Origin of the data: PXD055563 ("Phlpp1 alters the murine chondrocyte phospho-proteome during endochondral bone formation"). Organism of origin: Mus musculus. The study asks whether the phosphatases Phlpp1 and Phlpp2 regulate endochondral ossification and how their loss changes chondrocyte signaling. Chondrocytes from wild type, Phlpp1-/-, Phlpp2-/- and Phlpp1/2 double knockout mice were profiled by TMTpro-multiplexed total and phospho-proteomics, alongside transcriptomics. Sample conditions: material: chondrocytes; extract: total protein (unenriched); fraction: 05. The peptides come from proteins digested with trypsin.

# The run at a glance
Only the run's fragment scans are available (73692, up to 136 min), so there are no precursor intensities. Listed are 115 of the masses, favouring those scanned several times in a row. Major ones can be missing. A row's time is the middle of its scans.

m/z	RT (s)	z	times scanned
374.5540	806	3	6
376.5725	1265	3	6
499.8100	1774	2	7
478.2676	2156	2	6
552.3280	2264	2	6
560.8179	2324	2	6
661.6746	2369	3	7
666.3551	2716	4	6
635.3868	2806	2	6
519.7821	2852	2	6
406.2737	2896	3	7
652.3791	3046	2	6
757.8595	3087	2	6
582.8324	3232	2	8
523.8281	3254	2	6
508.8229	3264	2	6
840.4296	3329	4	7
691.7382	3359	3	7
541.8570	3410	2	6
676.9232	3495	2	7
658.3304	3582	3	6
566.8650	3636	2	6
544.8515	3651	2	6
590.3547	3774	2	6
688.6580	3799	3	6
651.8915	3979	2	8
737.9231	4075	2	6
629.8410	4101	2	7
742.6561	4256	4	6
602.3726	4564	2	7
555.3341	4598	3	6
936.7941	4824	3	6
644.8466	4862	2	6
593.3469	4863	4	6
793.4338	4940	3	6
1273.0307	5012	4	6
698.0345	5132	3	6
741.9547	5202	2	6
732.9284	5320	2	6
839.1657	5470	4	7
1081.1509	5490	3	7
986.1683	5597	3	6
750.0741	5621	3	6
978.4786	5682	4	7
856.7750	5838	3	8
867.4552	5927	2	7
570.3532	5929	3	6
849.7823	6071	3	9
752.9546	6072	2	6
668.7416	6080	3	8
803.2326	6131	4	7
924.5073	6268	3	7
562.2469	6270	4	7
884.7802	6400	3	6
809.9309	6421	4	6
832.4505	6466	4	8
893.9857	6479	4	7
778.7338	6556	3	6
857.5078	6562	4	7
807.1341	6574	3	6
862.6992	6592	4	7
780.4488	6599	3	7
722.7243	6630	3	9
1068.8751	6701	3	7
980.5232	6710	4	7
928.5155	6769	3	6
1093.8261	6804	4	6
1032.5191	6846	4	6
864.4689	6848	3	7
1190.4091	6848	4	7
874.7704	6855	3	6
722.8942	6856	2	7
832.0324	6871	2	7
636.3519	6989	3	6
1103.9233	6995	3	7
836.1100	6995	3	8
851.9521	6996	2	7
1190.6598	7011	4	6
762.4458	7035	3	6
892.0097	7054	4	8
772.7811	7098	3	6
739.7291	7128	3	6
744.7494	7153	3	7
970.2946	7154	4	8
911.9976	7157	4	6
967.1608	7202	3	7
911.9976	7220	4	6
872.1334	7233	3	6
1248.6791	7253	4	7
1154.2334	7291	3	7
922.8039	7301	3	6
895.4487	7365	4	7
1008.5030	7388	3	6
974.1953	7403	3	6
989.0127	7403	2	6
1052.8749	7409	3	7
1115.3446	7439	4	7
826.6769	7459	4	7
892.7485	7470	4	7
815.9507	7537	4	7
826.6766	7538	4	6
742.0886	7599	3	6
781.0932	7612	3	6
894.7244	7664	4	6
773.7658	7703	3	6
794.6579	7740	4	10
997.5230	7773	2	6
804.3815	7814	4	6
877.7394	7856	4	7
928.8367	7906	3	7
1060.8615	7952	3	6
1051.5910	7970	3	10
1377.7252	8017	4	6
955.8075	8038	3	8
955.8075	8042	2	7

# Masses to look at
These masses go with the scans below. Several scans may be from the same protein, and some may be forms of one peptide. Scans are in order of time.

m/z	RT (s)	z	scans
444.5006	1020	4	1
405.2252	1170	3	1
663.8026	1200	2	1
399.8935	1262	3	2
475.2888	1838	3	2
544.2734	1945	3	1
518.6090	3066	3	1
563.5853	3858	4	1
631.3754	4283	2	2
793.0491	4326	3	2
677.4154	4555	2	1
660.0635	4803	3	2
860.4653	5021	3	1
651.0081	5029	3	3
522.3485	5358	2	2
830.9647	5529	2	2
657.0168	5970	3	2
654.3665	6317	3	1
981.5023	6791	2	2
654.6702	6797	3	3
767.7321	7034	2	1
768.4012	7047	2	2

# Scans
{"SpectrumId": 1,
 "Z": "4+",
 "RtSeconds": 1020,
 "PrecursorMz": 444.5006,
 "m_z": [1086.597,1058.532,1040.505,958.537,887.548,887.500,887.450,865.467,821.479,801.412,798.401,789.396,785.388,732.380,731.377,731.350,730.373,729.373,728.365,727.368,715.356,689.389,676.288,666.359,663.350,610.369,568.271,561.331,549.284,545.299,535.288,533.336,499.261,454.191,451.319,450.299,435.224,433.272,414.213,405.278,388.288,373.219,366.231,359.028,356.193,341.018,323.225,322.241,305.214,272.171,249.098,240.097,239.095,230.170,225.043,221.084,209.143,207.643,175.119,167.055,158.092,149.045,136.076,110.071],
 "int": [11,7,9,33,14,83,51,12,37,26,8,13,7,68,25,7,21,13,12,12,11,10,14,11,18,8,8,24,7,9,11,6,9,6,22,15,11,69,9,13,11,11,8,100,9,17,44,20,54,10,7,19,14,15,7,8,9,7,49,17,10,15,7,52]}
Sequence: (tmtpro)-QQQQAHGGNAK(tmtpro)
Estimated confidence: secure, 99%
Interpreted peaks: {"110.071": "immonium H", "305.214": "intact tag", "405.278": "a1+", "433.272": "b1+", "451.319": "y1+", "533.336": "a2+", "535.288": "y8-NH3++", "561.331": "b2+", "663.350": "y10-NH3++", "689.389": "b3+", "887.500": "y6+", "958.537": "y7+", "1086.597": "y8+"}

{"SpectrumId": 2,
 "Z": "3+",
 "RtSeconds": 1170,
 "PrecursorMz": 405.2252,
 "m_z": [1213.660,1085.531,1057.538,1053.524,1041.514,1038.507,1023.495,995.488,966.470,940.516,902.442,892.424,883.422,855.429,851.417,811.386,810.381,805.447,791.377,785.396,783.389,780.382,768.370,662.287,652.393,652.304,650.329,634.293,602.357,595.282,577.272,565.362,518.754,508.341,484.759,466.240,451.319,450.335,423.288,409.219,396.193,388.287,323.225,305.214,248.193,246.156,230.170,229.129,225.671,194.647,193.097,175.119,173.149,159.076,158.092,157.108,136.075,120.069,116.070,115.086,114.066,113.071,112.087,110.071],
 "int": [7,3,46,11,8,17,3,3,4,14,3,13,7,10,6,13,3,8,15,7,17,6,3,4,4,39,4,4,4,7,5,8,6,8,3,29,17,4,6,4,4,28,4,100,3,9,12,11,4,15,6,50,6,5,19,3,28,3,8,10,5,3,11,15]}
Sequence: (tmtpro)-TRGEGYAR
Estimated confidence: secure, 99%
Interpreted peaks: {"112.087": "immonium R-NH3", "136.075": "immonium Y", "157.108": "y1-H2O+", "158.092": "y1-NH3+", "175.119": "y1+", "229.129": "y2-NH3+", "246.156": "y2+", "305.214": "intact tag", "396.193": "y7-NH3++", "409.219": "y3+", "466.240": "y4+", "484.759": "b6++", "577.272": "y5-H2O+", "595.282": "y5+", "602.357": "b3-NH3+", "634.293": "y6-H2O+", "652.304": "y6+", "791.377": "y7-NH3+", "805.447": "b5+", "1213.660": "prec+"}

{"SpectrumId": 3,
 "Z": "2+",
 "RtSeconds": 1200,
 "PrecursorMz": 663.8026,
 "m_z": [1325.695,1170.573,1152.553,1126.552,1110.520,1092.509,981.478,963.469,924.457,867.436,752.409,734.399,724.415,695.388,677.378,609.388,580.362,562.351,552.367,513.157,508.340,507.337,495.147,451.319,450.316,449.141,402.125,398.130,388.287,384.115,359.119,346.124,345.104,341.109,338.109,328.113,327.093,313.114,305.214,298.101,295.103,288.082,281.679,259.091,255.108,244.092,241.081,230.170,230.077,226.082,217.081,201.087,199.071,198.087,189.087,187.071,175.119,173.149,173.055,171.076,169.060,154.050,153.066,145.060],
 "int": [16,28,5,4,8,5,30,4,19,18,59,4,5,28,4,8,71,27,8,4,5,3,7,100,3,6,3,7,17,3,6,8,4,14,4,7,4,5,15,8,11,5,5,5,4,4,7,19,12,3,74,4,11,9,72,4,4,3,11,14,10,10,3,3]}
Sequence: SEEGGDGDEK(tmtpro)
Estimated confidence: secure, 99%
Interpreted peaks: {"145.060": "internal GD-CO", "169.060": "internal EG-H2O", "173.055": "internal GD", "187.071": "internal EG", "189.087": "a2+", "199.071": "b2-H2O+", "217.081": "b2+", "226.082": "internal EGG-H2O", "230.077": "internal GGD", "241.081": "internal EE-H2O", "244.092": "internal EGG", "259.091": "internal EE", "288.082": "internal DGD", "305.214": "intact tag", "328.113": "b3-H2O+", "345.104": "internal GDGD", "346.124": "b3+", "359.119": "internal EGGD", "451.319": "y1+", "562.351": "y2-H2O+", "580.362": "y2+", "677.378": "y3-H2O+", "695.388": "y3+", "734.399": "y4-H2O+", "752.409": "y4+", "867.436": "y5+", "924.457": "y6+", "963.469": "y7-H2O+", "981.478": "y7+", "1092.509": "y8-H2O+", "1110.520": "y8+"}

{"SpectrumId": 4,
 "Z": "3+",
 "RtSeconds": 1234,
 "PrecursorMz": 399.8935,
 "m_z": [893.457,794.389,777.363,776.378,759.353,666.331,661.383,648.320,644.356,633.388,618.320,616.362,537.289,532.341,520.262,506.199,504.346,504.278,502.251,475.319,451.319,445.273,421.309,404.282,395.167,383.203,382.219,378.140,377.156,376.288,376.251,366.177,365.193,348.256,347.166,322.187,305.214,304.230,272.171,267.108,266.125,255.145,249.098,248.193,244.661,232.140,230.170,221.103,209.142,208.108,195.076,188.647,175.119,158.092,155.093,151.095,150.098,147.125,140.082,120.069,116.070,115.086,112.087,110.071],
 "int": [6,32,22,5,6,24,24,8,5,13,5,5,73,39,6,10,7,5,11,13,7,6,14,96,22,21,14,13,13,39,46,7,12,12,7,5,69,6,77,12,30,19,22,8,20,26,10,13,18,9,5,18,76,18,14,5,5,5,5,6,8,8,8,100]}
Sequence: (tmtpro)-VQEHQPR
Estimated confidence: secure, 98%
Interpreted peaks: {"110.071": "immonium H", "112.087": "immonium R-NH3", "158.092": "y1-NH3+", "175.119": "y1+", "249.098": "internal EH-H2O", "255.145": "y2-NH3+", "266.125": "internal HQ", "267.108": "internal EH", "272.171": "y2+", "305.214": "intact tag", "376.288": "a1+", "377.156": "internal QEH-H2O", "382.219": "y3-H2O+", "383.203": "y3-NH3+", "395.167": "internal QEH", "404.282": "b1+", "504.346": "a2+", "520.262": "y4-NH3+", "532.341": "b2+", "537.289": "y4+", "633.388": "a3+", "644.356": "b3-NH3+", "648.320": "y5-H2O+", "661.383": "b3+", "666.331": "y5+", "776.378": "y6-H2O+", "777.363": "y6-NH3+", "794.389": "y6+"}

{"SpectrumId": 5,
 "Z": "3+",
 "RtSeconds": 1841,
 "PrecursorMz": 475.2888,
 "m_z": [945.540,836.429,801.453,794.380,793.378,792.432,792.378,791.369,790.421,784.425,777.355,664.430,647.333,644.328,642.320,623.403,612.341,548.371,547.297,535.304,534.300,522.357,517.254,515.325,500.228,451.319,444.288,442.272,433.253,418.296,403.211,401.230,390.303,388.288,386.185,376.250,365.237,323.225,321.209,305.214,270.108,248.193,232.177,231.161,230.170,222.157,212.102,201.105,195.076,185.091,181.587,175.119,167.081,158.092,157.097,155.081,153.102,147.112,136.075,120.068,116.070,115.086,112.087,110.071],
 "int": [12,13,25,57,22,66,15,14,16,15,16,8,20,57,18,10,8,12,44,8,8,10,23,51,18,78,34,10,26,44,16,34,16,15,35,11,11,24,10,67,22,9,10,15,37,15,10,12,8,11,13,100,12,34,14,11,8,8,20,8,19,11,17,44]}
Sequence: (tmtpro)-RAPGDTAK(tmtpro)
Estimated confidence: probable, 95%
Interpreted peaks: {"112.087": "immonium R-NH3", "231.161": "b1++", "305.214": "intact tag", "401.230": "b5++", "451.319": "y1+", "515.325": "b2-NH3+", "522.357": "y2+", "623.403": "y3+", "784.425": "b5-NH3+", "801.453": "b5+", "945.540": "y7-H2O+"}

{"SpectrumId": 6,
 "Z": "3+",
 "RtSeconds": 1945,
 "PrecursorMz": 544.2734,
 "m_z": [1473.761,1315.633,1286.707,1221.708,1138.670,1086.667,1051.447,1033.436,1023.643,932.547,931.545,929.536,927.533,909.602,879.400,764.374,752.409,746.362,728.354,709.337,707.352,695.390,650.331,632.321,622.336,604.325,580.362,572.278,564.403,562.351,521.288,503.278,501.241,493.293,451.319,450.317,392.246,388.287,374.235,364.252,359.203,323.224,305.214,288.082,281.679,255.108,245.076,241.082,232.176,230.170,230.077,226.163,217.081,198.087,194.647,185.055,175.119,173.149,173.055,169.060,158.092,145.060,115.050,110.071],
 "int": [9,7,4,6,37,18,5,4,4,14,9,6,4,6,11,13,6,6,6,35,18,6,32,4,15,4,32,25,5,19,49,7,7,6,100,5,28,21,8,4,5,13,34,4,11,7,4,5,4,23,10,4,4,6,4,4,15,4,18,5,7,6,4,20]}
Relative to scan 3, the neutral mass is about 304.21 Da heavier. Recurring here: that scan's y1+, y2+, y3+ and y4+. Moved by the same mass: that scan's b2+ to 521.288, b3+ to 650.331.
Sequence: (tmtpro)-SEEGGDGDEK(tmtpro)
Estimated confidence: secure, 99%
Interpreted peaks: {"115.050": "internal GG", "145.060": "internal GD-CO", "173.055": "internal GD", "217.081": "internal DE-CO", "226.163": "y1++", "230.077": "internal GGD", "245.076": "internal DE", "281.679": "y2-H2O++", "288.082": "internal DGD", "305.214": "intact tag", "364.252": "a1+", "392.246": "b1+", "451.319": "y1+", "493.293": "a2+", "503.278": "b2-H2O+", "521.288": "b2+", "562.351": "y2-H2O+", "580.362": "y2+", "622.336": "a3+", "632.321": "b3-H2O+", "650.331": "b3+", "695.390": "y3+", "707.352": "b4+", "746.362": "b5-H2O+", "752.409": "y4+", "764.374": "b5+", "879.400": "b6+", "1033.436": "b8-H2O+", "1051.447": "b8+"}

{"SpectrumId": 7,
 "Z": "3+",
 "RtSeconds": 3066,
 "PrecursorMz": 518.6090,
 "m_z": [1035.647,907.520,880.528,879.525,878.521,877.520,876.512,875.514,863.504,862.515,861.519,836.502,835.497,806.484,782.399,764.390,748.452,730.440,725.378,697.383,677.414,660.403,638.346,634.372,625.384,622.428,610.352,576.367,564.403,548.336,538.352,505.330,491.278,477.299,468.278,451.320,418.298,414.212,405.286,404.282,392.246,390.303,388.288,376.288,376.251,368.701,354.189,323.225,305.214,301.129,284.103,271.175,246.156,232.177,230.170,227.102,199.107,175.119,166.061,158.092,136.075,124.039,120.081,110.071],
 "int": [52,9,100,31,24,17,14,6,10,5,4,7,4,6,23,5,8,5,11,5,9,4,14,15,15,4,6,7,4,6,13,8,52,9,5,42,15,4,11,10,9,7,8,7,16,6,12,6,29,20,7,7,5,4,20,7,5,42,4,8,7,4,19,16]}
Sequence: (tmtpro)-ADFSGM(ox)SSK(tmtpro)
Estimated confidence: secure, 99%
Interpreted peaks: {"120.081": "immonium F", "305.214": "intact tag", "376.251": "b1+", "451.320": "y1+", "491.278": "b2+", "538.352": "y2+", "610.352": "a3+", "625.384": "y3+", "638.346": "b3+", "697.383": "a4+", "725.378": "b4+", "764.390": "b5-H2O+", "782.399": "b5+"}

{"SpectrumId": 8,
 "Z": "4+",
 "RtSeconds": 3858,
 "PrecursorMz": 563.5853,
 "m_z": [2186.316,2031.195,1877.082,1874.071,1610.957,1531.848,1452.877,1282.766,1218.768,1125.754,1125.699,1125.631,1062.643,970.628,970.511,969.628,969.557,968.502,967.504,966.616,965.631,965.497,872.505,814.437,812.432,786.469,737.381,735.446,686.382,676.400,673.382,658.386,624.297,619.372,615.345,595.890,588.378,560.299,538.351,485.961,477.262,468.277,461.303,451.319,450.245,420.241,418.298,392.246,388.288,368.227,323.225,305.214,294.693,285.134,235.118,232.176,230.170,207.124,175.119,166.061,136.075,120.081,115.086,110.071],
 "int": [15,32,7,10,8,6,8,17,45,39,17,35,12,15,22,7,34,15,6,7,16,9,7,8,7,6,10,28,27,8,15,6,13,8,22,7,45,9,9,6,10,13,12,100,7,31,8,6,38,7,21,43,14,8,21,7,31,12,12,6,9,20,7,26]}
Sequence: (tmtpro)-N(deam)GM(ox)ILK(tmtpro)PHFHK(tmtpro)
Estimated confidence: secure, 99%
Interpreted peaks: {"110.071": "immonium H", "120.081": "immonium F", "294.693": "y2++", "305.214": "intact tag", "368.227": "y3++", "392.246": "a1+", "420.241": "b1+", "451.319": "y1+", "477.262": "b2+", "560.299": "b3-CH4SO+", "588.378": "y2+", "624.297": "b3+", "673.382": "b4-CH4SO+", "735.446": "y3+", "737.381": "b4+", "786.469": "b5-CH4SO+", "872.505": "y4+", "969.557": "y5+", "1218.768": "b6-CH4SO+", "1282.766": "b6+", "1452.877": "b8-CH4SO+"}

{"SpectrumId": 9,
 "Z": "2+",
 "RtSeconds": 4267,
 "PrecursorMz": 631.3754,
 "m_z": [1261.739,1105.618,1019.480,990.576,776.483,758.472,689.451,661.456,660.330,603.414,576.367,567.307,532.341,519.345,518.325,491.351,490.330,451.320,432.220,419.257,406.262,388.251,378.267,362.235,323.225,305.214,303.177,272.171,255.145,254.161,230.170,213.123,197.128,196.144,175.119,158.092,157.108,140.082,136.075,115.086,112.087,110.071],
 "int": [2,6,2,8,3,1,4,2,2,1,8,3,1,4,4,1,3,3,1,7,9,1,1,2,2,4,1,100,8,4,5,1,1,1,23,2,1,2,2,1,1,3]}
Sequence: (tmtpro)-TIGISVDPR
Estimated confidence: secure, 99%
Interpreted peaks: {"112.087": "immonium R-NH3", "157.108": "y1-H2O+", "158.092": "y1-NH3+", "175.119": "y1+", "254.161": "y2-H2O+", "255.145": "y2-NH3+", "272.171": "y2+", "305.214": "intact tag", "378.267": "a1+", "406.262": "b1+", "491.351": "a2+", "519.345": "b2+", "576.367": "b3+", "661.456": "a4+", "689.451": "b4+", "758.472": "b5-H2O+", "776.483": "b5+", "990.576": "b7+", "1261.739": "prec+"}

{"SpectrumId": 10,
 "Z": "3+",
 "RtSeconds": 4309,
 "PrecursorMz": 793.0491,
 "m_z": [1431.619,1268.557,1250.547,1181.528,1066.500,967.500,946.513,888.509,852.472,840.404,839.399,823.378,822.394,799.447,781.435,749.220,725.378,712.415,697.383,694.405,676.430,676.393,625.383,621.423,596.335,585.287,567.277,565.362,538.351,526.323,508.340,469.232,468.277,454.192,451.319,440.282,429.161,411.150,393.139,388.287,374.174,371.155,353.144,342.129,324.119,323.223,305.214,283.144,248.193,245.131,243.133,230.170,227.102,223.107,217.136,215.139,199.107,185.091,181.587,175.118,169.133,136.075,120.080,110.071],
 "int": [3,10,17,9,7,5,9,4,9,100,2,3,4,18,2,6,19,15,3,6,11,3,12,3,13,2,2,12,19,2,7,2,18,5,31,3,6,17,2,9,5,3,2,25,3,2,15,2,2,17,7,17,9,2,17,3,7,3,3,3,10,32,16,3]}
Sequence: (tmtpro)-YQEDPEDSYFSSSSK(tmtpro)
Estimated confidence: secure, 99%
Interpreted peaks: {"120.080": "immonium F", "136.075": "immonium Y", "199.107": "internal PE-CO", "227.102": "internal PE", "305.214": "intact tag", "324.119": "internal EDP-H2O", "342.129": "internal EDP", "429.161": "internal PEDS", "440.282": "a1+", "451.319": "y1+", "468.277": "b1+", "538.351": "y2+", "596.335": "b2+", "625.383": "y3+", "694.405": "y4-H2O+", "697.383": "a3+", "712.415": "y4+", "725.378": "b3+", "781.435": "y5-H2O+", "799.447": "y5+", "822.394": "b4-H2O+", "823.378": "b4-NH3+", "840.404": "b4+", "946.513": "y6+", "1066.500": "b6+", "1181.528": "b7+", "1250.547": "b8-H2O+", "1268.557": "b8+", "1431.619": "b9+"}

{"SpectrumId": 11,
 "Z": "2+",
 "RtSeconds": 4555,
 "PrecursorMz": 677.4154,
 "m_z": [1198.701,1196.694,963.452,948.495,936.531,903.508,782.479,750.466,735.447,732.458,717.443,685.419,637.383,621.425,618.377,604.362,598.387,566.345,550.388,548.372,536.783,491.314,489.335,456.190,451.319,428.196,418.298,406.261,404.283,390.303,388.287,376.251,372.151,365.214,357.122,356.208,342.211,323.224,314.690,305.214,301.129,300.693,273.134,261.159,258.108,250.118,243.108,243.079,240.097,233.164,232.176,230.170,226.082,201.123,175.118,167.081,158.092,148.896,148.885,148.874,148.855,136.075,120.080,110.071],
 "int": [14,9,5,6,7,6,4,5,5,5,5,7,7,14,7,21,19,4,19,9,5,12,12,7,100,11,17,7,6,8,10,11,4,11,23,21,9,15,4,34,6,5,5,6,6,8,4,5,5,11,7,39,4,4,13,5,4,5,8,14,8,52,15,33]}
Sequence: (tmtpro)-IADIADK(tmtpro)
Estimated confidence: secure, 99%
Interpreted peaks: {"305.214": "intact tag", "390.303": "a1+", "418.298": "b1+", "451.319": "y1+", "489.335": "b2+", "566.345": "y2+", "604.362": "b3+", "637.383": "y3+", "717.443": "b4+", "732.458": "y4-H2O+", "750.466": "y4+", "903.508": "b6+", "936.531": "y6+"}

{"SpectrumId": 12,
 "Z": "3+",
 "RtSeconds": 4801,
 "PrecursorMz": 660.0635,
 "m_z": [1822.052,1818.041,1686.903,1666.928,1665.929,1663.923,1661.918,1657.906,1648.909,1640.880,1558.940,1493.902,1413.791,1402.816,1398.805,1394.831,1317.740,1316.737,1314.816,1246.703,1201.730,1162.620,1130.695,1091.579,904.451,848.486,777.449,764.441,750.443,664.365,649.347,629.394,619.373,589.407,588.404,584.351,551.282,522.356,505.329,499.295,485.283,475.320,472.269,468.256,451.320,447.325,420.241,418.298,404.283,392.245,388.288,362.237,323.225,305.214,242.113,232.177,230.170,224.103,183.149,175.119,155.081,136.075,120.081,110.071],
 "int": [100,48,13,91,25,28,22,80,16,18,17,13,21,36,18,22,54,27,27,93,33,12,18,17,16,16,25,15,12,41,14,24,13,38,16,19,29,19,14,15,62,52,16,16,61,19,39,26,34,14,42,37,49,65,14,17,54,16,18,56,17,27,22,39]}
Sequence: (tmtpro)-DMLLANK(tmtpro)VPAAAR
Estimated confidence: secure, 99%
Interpreted peaks: {"175.119": "y1+", "305.214": "intact tag", "392.245": "a1+", "420.241": "b1+", "468.256": "y5-NH3+", "485.283": "y5+", "551.282": "b2+", "584.351": "y6+", "664.365": "b3+", "777.449": "b4+", "848.486": "b5+", "1130.695": "y8+", "1201.730": "y9+", "1314.816": "y10+", "1394.831": "b7+", "1493.902": "b8+", "1558.940": "y12+"}

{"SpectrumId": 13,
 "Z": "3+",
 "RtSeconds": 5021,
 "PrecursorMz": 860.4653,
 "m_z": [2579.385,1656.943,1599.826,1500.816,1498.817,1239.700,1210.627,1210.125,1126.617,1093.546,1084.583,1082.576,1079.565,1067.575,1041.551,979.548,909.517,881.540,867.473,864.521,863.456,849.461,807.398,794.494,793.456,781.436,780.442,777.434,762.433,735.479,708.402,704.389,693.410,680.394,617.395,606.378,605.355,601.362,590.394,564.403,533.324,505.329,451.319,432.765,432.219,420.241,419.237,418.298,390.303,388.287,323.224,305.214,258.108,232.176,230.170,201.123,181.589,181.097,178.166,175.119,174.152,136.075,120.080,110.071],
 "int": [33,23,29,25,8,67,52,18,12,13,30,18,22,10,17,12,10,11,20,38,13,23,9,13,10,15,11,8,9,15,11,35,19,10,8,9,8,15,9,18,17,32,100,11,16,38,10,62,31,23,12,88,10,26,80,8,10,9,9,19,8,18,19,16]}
Sequence: (tmtpro)-LSTSSSISSADLFDEQRK(tmtpro)
Estimated confidence: secure, 99%
Interpreted peaks: {"120.080": "immonium F", "201.123": "internal SI", "258.108": "internal EQ", "305.214": "intact tag", "390.303": "a1+", "418.298": "b1+", "432.765": "y4++", "451.319": "y1+", "505.329": "b2+", "590.394": "y2-NH3+", "606.378": "b3+", "693.410": "b4+", "735.479": "y3+", "762.433": "b5-H2O+", "780.442": "b5+", "849.461": "b6-H2O+", "864.521": "y4+", "867.473": "b6+", "979.548": "y5+", "1126.617": "y6+", "1239.700": "y7+", "1599.826": "y11+", "2579.385": "prec+"}

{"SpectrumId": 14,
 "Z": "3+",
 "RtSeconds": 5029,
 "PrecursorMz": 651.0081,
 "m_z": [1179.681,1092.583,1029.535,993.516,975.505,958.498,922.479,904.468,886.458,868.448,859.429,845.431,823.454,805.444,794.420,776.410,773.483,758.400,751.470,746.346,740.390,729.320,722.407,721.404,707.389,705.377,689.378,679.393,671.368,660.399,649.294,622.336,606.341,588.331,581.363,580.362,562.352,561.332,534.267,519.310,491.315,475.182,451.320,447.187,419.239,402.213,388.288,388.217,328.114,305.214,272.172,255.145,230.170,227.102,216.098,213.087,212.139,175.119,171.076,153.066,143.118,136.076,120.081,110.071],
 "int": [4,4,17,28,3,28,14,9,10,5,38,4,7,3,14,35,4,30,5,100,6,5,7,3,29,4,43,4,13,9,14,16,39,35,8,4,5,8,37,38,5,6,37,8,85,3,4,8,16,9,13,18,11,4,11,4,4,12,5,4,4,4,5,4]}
Sequence: (tmtpro)-DVSTSQAVLPDDFPR
Estimated confidence: secure, 99%
Interpreted peaks: {"120.081": "immonium F", "175.119": "y1+", "213.087": "internal PD", "216.098": "internal SQ", "255.145": "y2-NH3+", "272.172": "y2+", "305.214": "intact tag", "328.114": "internal PDD", "402.213": "y3-NH3+", "419.239": "y3+", "475.182": "internal PDDF", "491.315": "a2+", "519.310": "b2+", "534.267": "y4+", "588.331": "b3-H2O+", "606.341": "b3+", "649.294": "y5+", "679.393": "a4+", "689.378": "b4-H2O+", "707.389": "b4+", "729.320": "y6-NH3+", "746.346": "y6+", "776.410": "b5-H2O+", "794.420": "b5+", "859.429": "y7+", "904.468": "b6-H2O+", "922.479": "b6+", "958.498": "y8+", "975.505": "b7-H2O+", "993.516": "b7+", "1029.535": "y9+", "1092.583": "b8+"}

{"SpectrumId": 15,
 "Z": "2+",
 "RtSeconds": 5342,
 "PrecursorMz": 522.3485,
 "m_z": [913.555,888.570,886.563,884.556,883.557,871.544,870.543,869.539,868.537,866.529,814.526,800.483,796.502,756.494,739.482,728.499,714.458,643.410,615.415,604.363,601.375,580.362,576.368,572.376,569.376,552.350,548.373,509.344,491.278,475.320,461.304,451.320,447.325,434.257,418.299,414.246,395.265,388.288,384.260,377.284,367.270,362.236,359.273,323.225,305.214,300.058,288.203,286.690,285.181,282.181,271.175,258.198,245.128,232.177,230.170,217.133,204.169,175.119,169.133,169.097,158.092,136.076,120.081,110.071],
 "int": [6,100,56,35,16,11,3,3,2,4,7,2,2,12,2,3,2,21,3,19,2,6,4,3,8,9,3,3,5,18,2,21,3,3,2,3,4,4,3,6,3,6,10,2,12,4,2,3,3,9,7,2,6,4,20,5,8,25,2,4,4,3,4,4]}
Sequence: (tmtpro)-GLPALLR
Estimated confidence: probable, 85%
Other possibilities: (tmtpro)-GIPALLR [outside chance, 15%]
Mass alone cannot separate the I and L versions.
Interpreted peaks for the leading candidate: {"158.092": "y1-NH3+", "175.119": "y1+", "271.175": "y2-NH3+", "282.181": "internal LPA", "288.203": "y2+", "305.214": "intact tag", "362.236": "b1+", "384.260": "y3-NH3+", "395.265": "internal LPAL", "447.325": "a2+", "475.320": "b2+", "552.350": "y5-NH3+", "569.376": "y5+", "572.376": "b3+", "615.415": "a4+", "643.410": "b4+", "728.499": "a5+", "756.494": "b5+"}

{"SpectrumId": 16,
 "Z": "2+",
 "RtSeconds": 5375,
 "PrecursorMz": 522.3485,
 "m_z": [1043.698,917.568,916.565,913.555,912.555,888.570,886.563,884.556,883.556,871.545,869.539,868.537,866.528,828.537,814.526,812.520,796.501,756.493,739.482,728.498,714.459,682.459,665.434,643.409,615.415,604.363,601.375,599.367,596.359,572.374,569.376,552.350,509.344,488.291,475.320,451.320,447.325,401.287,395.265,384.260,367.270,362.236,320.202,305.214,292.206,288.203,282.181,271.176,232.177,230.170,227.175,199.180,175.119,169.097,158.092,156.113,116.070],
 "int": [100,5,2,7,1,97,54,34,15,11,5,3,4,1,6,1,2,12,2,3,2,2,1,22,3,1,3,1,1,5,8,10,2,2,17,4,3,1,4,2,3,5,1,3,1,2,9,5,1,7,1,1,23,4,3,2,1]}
The same precursor as scan 15. Recurring here: scan 15's b1+, b2+, b3+, b4+, b5+, y1+, y2+ and y5+.
Sequence: (tmtpro)-GLPALLR
Estimated confidence: probable, 85%
Other possibilities: (tmtpro)-GIPALLR [outside chance, 15%]
Mass alone cannot separate the I and L versions.
Interpreted peaks for the leading candidate: {"158.092": "y1-NH3+", "175.119": "y1+", "271.176": "y2-NH3+", "282.181": "internal LPA", "288.203": "y2+", "305.214": "intact tag", "362.236": "b1+", "384.260": "y3-NH3+", "395.265": "internal LPAL", "401.287": "y3+", "447.325": "a2+", "475.320": "b2+", "552.350": "y5-NH3+", "569.376": "y5+", "572.374": "b3+", "615.415": "a4+", "643.409": "b4+", "665.434": "y6-NH3+", "682.459": "y6+", "728.498": "a5+", "756.493": "b5+"}

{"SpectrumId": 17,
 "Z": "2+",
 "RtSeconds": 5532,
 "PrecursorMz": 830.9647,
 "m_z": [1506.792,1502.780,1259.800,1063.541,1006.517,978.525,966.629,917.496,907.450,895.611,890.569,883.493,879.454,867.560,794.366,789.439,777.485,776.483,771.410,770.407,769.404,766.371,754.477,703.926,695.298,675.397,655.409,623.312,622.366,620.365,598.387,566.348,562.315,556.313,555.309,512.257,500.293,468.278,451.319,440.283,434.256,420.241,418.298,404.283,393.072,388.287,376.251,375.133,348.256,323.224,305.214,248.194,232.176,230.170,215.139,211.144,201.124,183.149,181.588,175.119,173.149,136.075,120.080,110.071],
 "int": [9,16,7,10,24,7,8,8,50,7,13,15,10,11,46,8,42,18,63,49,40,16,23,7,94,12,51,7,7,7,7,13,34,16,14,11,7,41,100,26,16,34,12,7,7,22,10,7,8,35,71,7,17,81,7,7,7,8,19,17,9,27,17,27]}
Sequence: (tmtpro)-DC(cam)DVLVGFK(tmtpro)
Estimated confidence: secure, 99%
Interpreted peaks: {"120.080": "immonium F", "305.214": "intact tag", "375.133": "internal C(cam)DV", "420.241": "b1+", "451.319": "y1+", "598.387": "y2+", "655.409": "y3+", "695.298": "b3+", "754.477": "y4+", "766.371": "a4+", "794.366": "b4+", "867.560": "y5+", "879.454": "a5+", "907.450": "b5+", "966.629": "y6+", "978.525": "a6+", "1006.517": "b6+", "1063.541": "b7+"}

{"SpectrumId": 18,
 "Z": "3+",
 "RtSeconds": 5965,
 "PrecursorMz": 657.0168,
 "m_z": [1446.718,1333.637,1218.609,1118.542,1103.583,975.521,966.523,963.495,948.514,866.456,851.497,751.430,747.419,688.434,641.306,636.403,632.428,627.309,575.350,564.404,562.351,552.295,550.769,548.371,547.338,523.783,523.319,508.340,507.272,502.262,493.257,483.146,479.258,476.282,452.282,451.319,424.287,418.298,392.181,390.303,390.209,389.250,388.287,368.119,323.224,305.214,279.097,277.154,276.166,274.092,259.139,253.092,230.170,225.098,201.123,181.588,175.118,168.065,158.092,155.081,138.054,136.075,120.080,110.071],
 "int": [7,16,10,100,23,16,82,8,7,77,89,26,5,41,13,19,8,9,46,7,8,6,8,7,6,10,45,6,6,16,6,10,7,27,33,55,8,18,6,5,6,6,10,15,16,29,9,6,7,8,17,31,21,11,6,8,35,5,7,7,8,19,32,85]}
Sequence: (tmtpro)-FAIDDHDYLVSLTR
Estimated confidence: secure, 99%
Interpreted peaks: {"110.071": "immonium H", "120.080": "immonium F", "136.075": "immonium Y", "158.092": "y1-NH3+", "175.118": "y1+", "201.123": "internal SL", "225.098": "internal DH-CO", "253.092": "internal DH", "259.139": "y2-NH3+", "276.166": "y2+", "277.154": "internal YL", "279.097": "internal DY", "305.214": "intact tag", "368.119": "internal DDH", "389.250": "y3+", "392.181": "internal DYL", "424.287": "a1+", "452.282": "b1+", "476.282": "y4+", "483.146": "internal DDHD", "493.257": "b6-H2O++", "502.262": "b6++", "523.319": "b2+", "550.769": "b7-H2O++", "552.295": "y9++", "575.350": "y5+", "636.403": "b3+", "641.306": "b8++", "688.434": "y6+", "751.430": "b4+", "851.497": "y7+", "866.456": "b5+", "948.514": "y8-H2O+", "966.523": "y8+", "1103.583": "y9+", "1118.542": "b7+", "1218.609": "y10+", "1333.637": "y11+", "1446.718": "y12+"}

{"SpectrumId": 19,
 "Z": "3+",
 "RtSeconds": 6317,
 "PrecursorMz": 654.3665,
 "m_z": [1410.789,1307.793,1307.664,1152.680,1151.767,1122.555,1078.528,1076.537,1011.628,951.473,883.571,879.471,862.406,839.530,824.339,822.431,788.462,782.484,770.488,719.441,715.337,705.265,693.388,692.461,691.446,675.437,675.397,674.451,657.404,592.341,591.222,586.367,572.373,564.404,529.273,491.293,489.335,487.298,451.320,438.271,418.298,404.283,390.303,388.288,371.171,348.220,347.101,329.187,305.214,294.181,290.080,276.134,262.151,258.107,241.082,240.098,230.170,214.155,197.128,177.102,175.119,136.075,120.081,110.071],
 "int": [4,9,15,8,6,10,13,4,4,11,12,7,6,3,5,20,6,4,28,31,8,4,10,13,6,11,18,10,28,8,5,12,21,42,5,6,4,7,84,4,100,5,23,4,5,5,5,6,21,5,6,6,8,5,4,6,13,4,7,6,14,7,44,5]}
Sequence: (tmtpro)-IPGFC(cam)EGGFQIK(tmtpro)
Estimated confidence: secure, 99%
Interpreted peaks: {"120.081": "immonium F", "276.134": "internal FQ", "290.080": "internal C(cam)E", "305.214": "intact tag", "347.101": "internal C(cam)EG", "390.303": "a1+", "418.298": "b1+", "451.320": "y1+", "564.404": "y2+", "572.373": "b3+", "591.222": "internal PGFC(cam)E", "674.451": "y3-H2O+", "675.437": "y3-NH3+", "691.446": "a4+", "692.461": "y3+", "719.441": "b4+", "839.530": "y4+", "879.471": "b5+", "1122.555": "b8+"}
Likely also present: (tmtpro)-ALGEPITLFGEGPAER, charge 3, m/z 654.36; its peaks: y1+ 175.119, b2+ 489.335, y5+ 529.273, b4+ 675.397, y7+ 715.337, y8+ 862.406, y10+ 1076.537

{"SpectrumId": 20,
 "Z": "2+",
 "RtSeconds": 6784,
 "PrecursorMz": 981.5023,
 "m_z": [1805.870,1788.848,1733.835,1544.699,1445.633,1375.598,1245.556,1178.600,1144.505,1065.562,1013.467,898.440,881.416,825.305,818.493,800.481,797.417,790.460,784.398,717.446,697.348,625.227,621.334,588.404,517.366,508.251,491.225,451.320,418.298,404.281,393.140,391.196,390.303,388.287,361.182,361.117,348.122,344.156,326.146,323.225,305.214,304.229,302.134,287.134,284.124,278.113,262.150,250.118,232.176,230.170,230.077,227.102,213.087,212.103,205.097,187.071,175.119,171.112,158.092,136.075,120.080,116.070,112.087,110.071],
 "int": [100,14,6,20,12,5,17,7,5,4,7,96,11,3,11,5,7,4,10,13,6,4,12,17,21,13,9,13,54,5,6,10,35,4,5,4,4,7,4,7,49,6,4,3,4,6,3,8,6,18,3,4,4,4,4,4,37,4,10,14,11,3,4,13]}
Sequence: (tmtpro)-IVAETMDNYLFGER
Estimated confidence: secure, 99%
Interpreted peaks: {"112.087": "immonium R-NH3", "120.080": "immonium F", "136.075": "immonium Y", "158.092": "y1-NH3+", "171.112": "internal VA", "175.119": "y1+", "187.071": "internal GE", "205.097": "internal FG", "230.077": "internal DN", "250.118": "internal NY-CO", "278.113": "internal NY", "284.124": "internal AET-H2O", "287.134": "y2-NH3+", "302.134": "internal AET", "305.214": "intact tag", "344.156": "y3-NH3+", "348.122": "internal TMD", "361.117": "internal MDN", "361.182": "y3+", "390.303": "a1+", "391.196": "internal NYL", "393.140": "internal DNY", "418.298": "b1+", "491.225": "y4-NH3+", "508.251": "y4+", "517.366": "b2+", "588.404": "b3+", "621.334": "y5+", "717.446": "b4+", "784.398": "y6+", "800.481": "b5-H2O+", "818.493": "b5+", "881.416": "y7-NH3+", "898.440": "y7+", "1013.467": "y8+", "1144.505": "y9+", "1178.600": "b8+", "1245.556": "y10+", "1445.633": "y12+", "1544.699": "y13+"}

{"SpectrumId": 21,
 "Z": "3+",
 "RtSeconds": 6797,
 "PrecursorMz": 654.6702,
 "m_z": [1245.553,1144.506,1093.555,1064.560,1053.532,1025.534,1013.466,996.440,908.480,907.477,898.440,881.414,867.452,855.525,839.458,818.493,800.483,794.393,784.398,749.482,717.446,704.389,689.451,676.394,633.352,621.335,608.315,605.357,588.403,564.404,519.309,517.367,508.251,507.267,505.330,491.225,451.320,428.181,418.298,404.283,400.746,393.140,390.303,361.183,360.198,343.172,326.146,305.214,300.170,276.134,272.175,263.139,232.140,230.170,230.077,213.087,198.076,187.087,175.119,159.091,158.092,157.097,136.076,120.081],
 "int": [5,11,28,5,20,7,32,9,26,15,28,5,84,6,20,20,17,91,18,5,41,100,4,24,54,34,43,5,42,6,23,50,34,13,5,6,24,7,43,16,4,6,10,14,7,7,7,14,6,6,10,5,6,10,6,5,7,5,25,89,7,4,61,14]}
The same neutral mass as scan 20, at another charge and at about the same time. Shared peaks include that scan's y3+, y4+, y5+, y6+, y7+, y8+, y9+ and y10+.
Sequence: (tmtpro)-IVAETMDNYLFGER
Estimated confidence: secure, 99%
Interpreted peaks: {"120.081": "immonium F", "136.076": "immonium Y", "158.092": "y1-NH3+", "175.119": "y1+", "305.214": "intact tag", "343.172": "y3-H2O+", "361.183": "y3+", "390.303": "a1+", "393.140": "internal DNY", "418.298": "b1+", "491.225": "y4-NH3+", "508.251": "y4+", "517.367": "b2+", "588.403": "b3+", "621.335": "y5+", "689.451": "a4+", "717.446": "b4+", "784.398": "y6+", "800.483": "b5-H2O+", "818.493": "b5+", "881.414": "y7-NH3+", "898.440": "y7+", "996.440": "y8-NH3+", "1013.466": "y8+", "1064.560": "b7+", "1144.506": "y9+", "1245.553": "y10+"}

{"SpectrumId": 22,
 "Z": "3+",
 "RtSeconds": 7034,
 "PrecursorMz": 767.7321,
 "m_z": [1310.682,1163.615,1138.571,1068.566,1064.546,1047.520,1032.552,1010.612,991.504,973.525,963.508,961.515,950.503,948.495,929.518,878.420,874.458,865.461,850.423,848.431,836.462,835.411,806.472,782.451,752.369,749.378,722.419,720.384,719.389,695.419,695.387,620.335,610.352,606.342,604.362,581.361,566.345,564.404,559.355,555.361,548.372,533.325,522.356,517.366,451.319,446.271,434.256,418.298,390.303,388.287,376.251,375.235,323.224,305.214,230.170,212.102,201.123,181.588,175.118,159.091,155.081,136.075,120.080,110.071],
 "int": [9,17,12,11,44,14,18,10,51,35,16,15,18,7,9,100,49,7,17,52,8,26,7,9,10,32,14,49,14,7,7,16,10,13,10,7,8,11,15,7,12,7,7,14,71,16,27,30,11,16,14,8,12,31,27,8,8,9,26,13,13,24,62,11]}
Sequence: (tmtpro)-EWEELFVNNNYLATVR
Estimated confidence: secure, 99%
Interpreted peaks: {"120.080": "immonium F", "136.075": "immonium Y", "159.091": "immonium W", "175.118": "y1+", "201.123": "internal TV", "305.214": "intact tag", "375.235": "y3+", "434.256": "b1+", "446.271": "y4+", "559.355": "y5+", "620.335": "b2+", "722.419": "y6+", "749.378": "b3+", "836.462": "y7+", "850.423": "a4+", "878.420": "b4+", "950.503": "y8+", "963.508": "a5+", "991.504": "b5+", "1047.520": "y9-NH3+", "1064.546": "y9+", "1138.571": "b6+", "1163.615": "y10+", "1310.682": "y11+"}

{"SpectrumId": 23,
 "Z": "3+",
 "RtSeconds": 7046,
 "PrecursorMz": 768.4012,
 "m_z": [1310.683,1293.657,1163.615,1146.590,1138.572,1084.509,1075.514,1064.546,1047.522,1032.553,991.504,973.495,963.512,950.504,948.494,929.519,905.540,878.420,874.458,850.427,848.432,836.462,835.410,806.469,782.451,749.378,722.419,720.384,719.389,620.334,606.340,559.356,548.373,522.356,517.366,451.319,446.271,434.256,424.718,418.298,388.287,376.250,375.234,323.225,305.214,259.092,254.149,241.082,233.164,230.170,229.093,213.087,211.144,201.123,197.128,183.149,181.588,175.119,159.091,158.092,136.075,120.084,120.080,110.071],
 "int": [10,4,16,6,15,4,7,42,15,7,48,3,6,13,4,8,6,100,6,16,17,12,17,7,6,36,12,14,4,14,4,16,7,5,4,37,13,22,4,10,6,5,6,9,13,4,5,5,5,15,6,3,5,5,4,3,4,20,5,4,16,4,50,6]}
Sequence: (tmtpro)-EWEELFVNNNYLATVR with an M+2 precursor
Estimated confidence: secure, 99%
Interpreted peaks: {"120.080": "immonium F", "136.075": "immonium Y", "158.092": "y1-NH3+", "159.091": "immonium W", "175.119": "y1+", "201.123": "internal TV", "229.093": "internal NN", "241.082": "internal EE-H2O", "259.092": "internal EE", "305.214": "intact tag", "375.234": "y3+", "434.256": "b1+", "446.271": "y4+", "559.356": "y5+", "620.334": "b2+", "722.419": "y6+", "749.378": "b3+", "836.462": "y7+", "850.427": "a4+", "878.420": "b4+", "950.504": "y8+", "963.512": "a5+", "973.495": "b5-H2O+", "991.504": "b5+", "1047.522": "y9-NH3+", "1064.546": "y9+", "1138.572": "b6+", "1146.590": "y10-NH3+", "1163.615": "y10+", "1293.657": "y11-NH3+", "1310.683": "y11+"}

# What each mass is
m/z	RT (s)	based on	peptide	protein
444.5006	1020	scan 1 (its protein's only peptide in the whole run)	(tmtpro)-QQQQAHGGNAK(tmtpro)	Ckap2l (rests on one peptide)
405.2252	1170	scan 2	(tmtpro)-TRGEGYAR	Fkbp4
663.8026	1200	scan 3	SEEGGDGDEK(tmtpro)	Atp2b1
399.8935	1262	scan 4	(tmtpro)-VQEHQPR	Serinc3
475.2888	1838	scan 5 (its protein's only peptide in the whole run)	(tmtpro)-RAPGDTAK(tmtpro)	Pex19 (rests on one peptide)
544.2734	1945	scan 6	(tmtpro)-SEEGGDGDEK(tmtpro)	Atp2b1
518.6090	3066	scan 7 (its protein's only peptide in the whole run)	(tmtpro)-ADFSGM(ox)SSK(tmtpro)	Serpinb6 (rests on one peptide)
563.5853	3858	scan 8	(tmtpro)-N(deam)GM(ox)ILK(tmtpro)PHFHK(tmtpro)	Rpl13
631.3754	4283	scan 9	(tmtpro)-TIGISVDPR	Rpl13
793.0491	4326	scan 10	(tmtpro)-YQEDPEDSYFSSSSK(tmtpro)	Arfgap3
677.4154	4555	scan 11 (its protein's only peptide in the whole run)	(tmtpro)-IADIADK(tmtpro)	Dhrs9 (rests on one peptide)
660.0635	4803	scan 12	(tmtpro)-DMLLANK(tmtpro)VPAAAR	Rplp0
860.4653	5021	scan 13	(tmtpro)-LSTSSSISSADLFDEQRK(tmtpro)	Arfgap3
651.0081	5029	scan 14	(tmtpro)-DVSTSQAVLPDDFPR	Igf2
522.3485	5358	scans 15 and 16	(tmtpro)-GLPALLR	Igf2 (or a close relative)
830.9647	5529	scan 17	(tmtpro)-DC(cam)DVLVGFK(tmtpro)	Serinc3
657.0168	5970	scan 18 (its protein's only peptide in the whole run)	(tmtpro)-FAIDDHDYLVSLTR	Pip4k2c (rests on one peptide)
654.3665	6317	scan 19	(tmtpro)-IPGFC(cam)EGGFQIK(tmtpro)	Serinc3
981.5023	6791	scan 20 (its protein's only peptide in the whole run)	(tmtpro)-IVAETMDNYLFGER	Nifk (rests on one peptide)
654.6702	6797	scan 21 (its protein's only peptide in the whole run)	(tmtpro)-IVAETMDNYLFGER	Nifk (rests on one peptide)
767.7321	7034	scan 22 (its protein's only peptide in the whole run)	(tmtpro)-EWEELFVNNNYLATVR	Tbc1d5 (rests on one peptide)
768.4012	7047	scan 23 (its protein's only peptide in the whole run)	(tmtpro)-EWEELFVNNNYLATVR with an M+2 precursor	Tbc1d5 (rests on one peptide)

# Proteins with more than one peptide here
- Scans 4, 17 and 19: 3 peptides of Serine incorporator 3 (Serinc3, Q9QZI9). These scans cover residues 68-79, 88-96 and 260-266 of its 472 residues.
- Scans 8 and 9: 2 peptides of Large ribosomal subunit protein eL13 (Rpl13, P47963). These scans cover residues 6-16 and 93-101 of its 211 residues.
- Scans 10 and 13: 2 peptides of ADP-ribosylation factor GTPase-activating protein 3 (Arfgap3, Q9D8S3). These scans cover residues 341-355 and 457-474 of its 523 residues.
- Scans 14, 15 and 16: 2 peptides of Insulin-like growth factor 2 (Igf2, P09535). These scans cover residues 93-107 and 129-135 of its 180 residues. 1 of the peptides could also come from a close relative.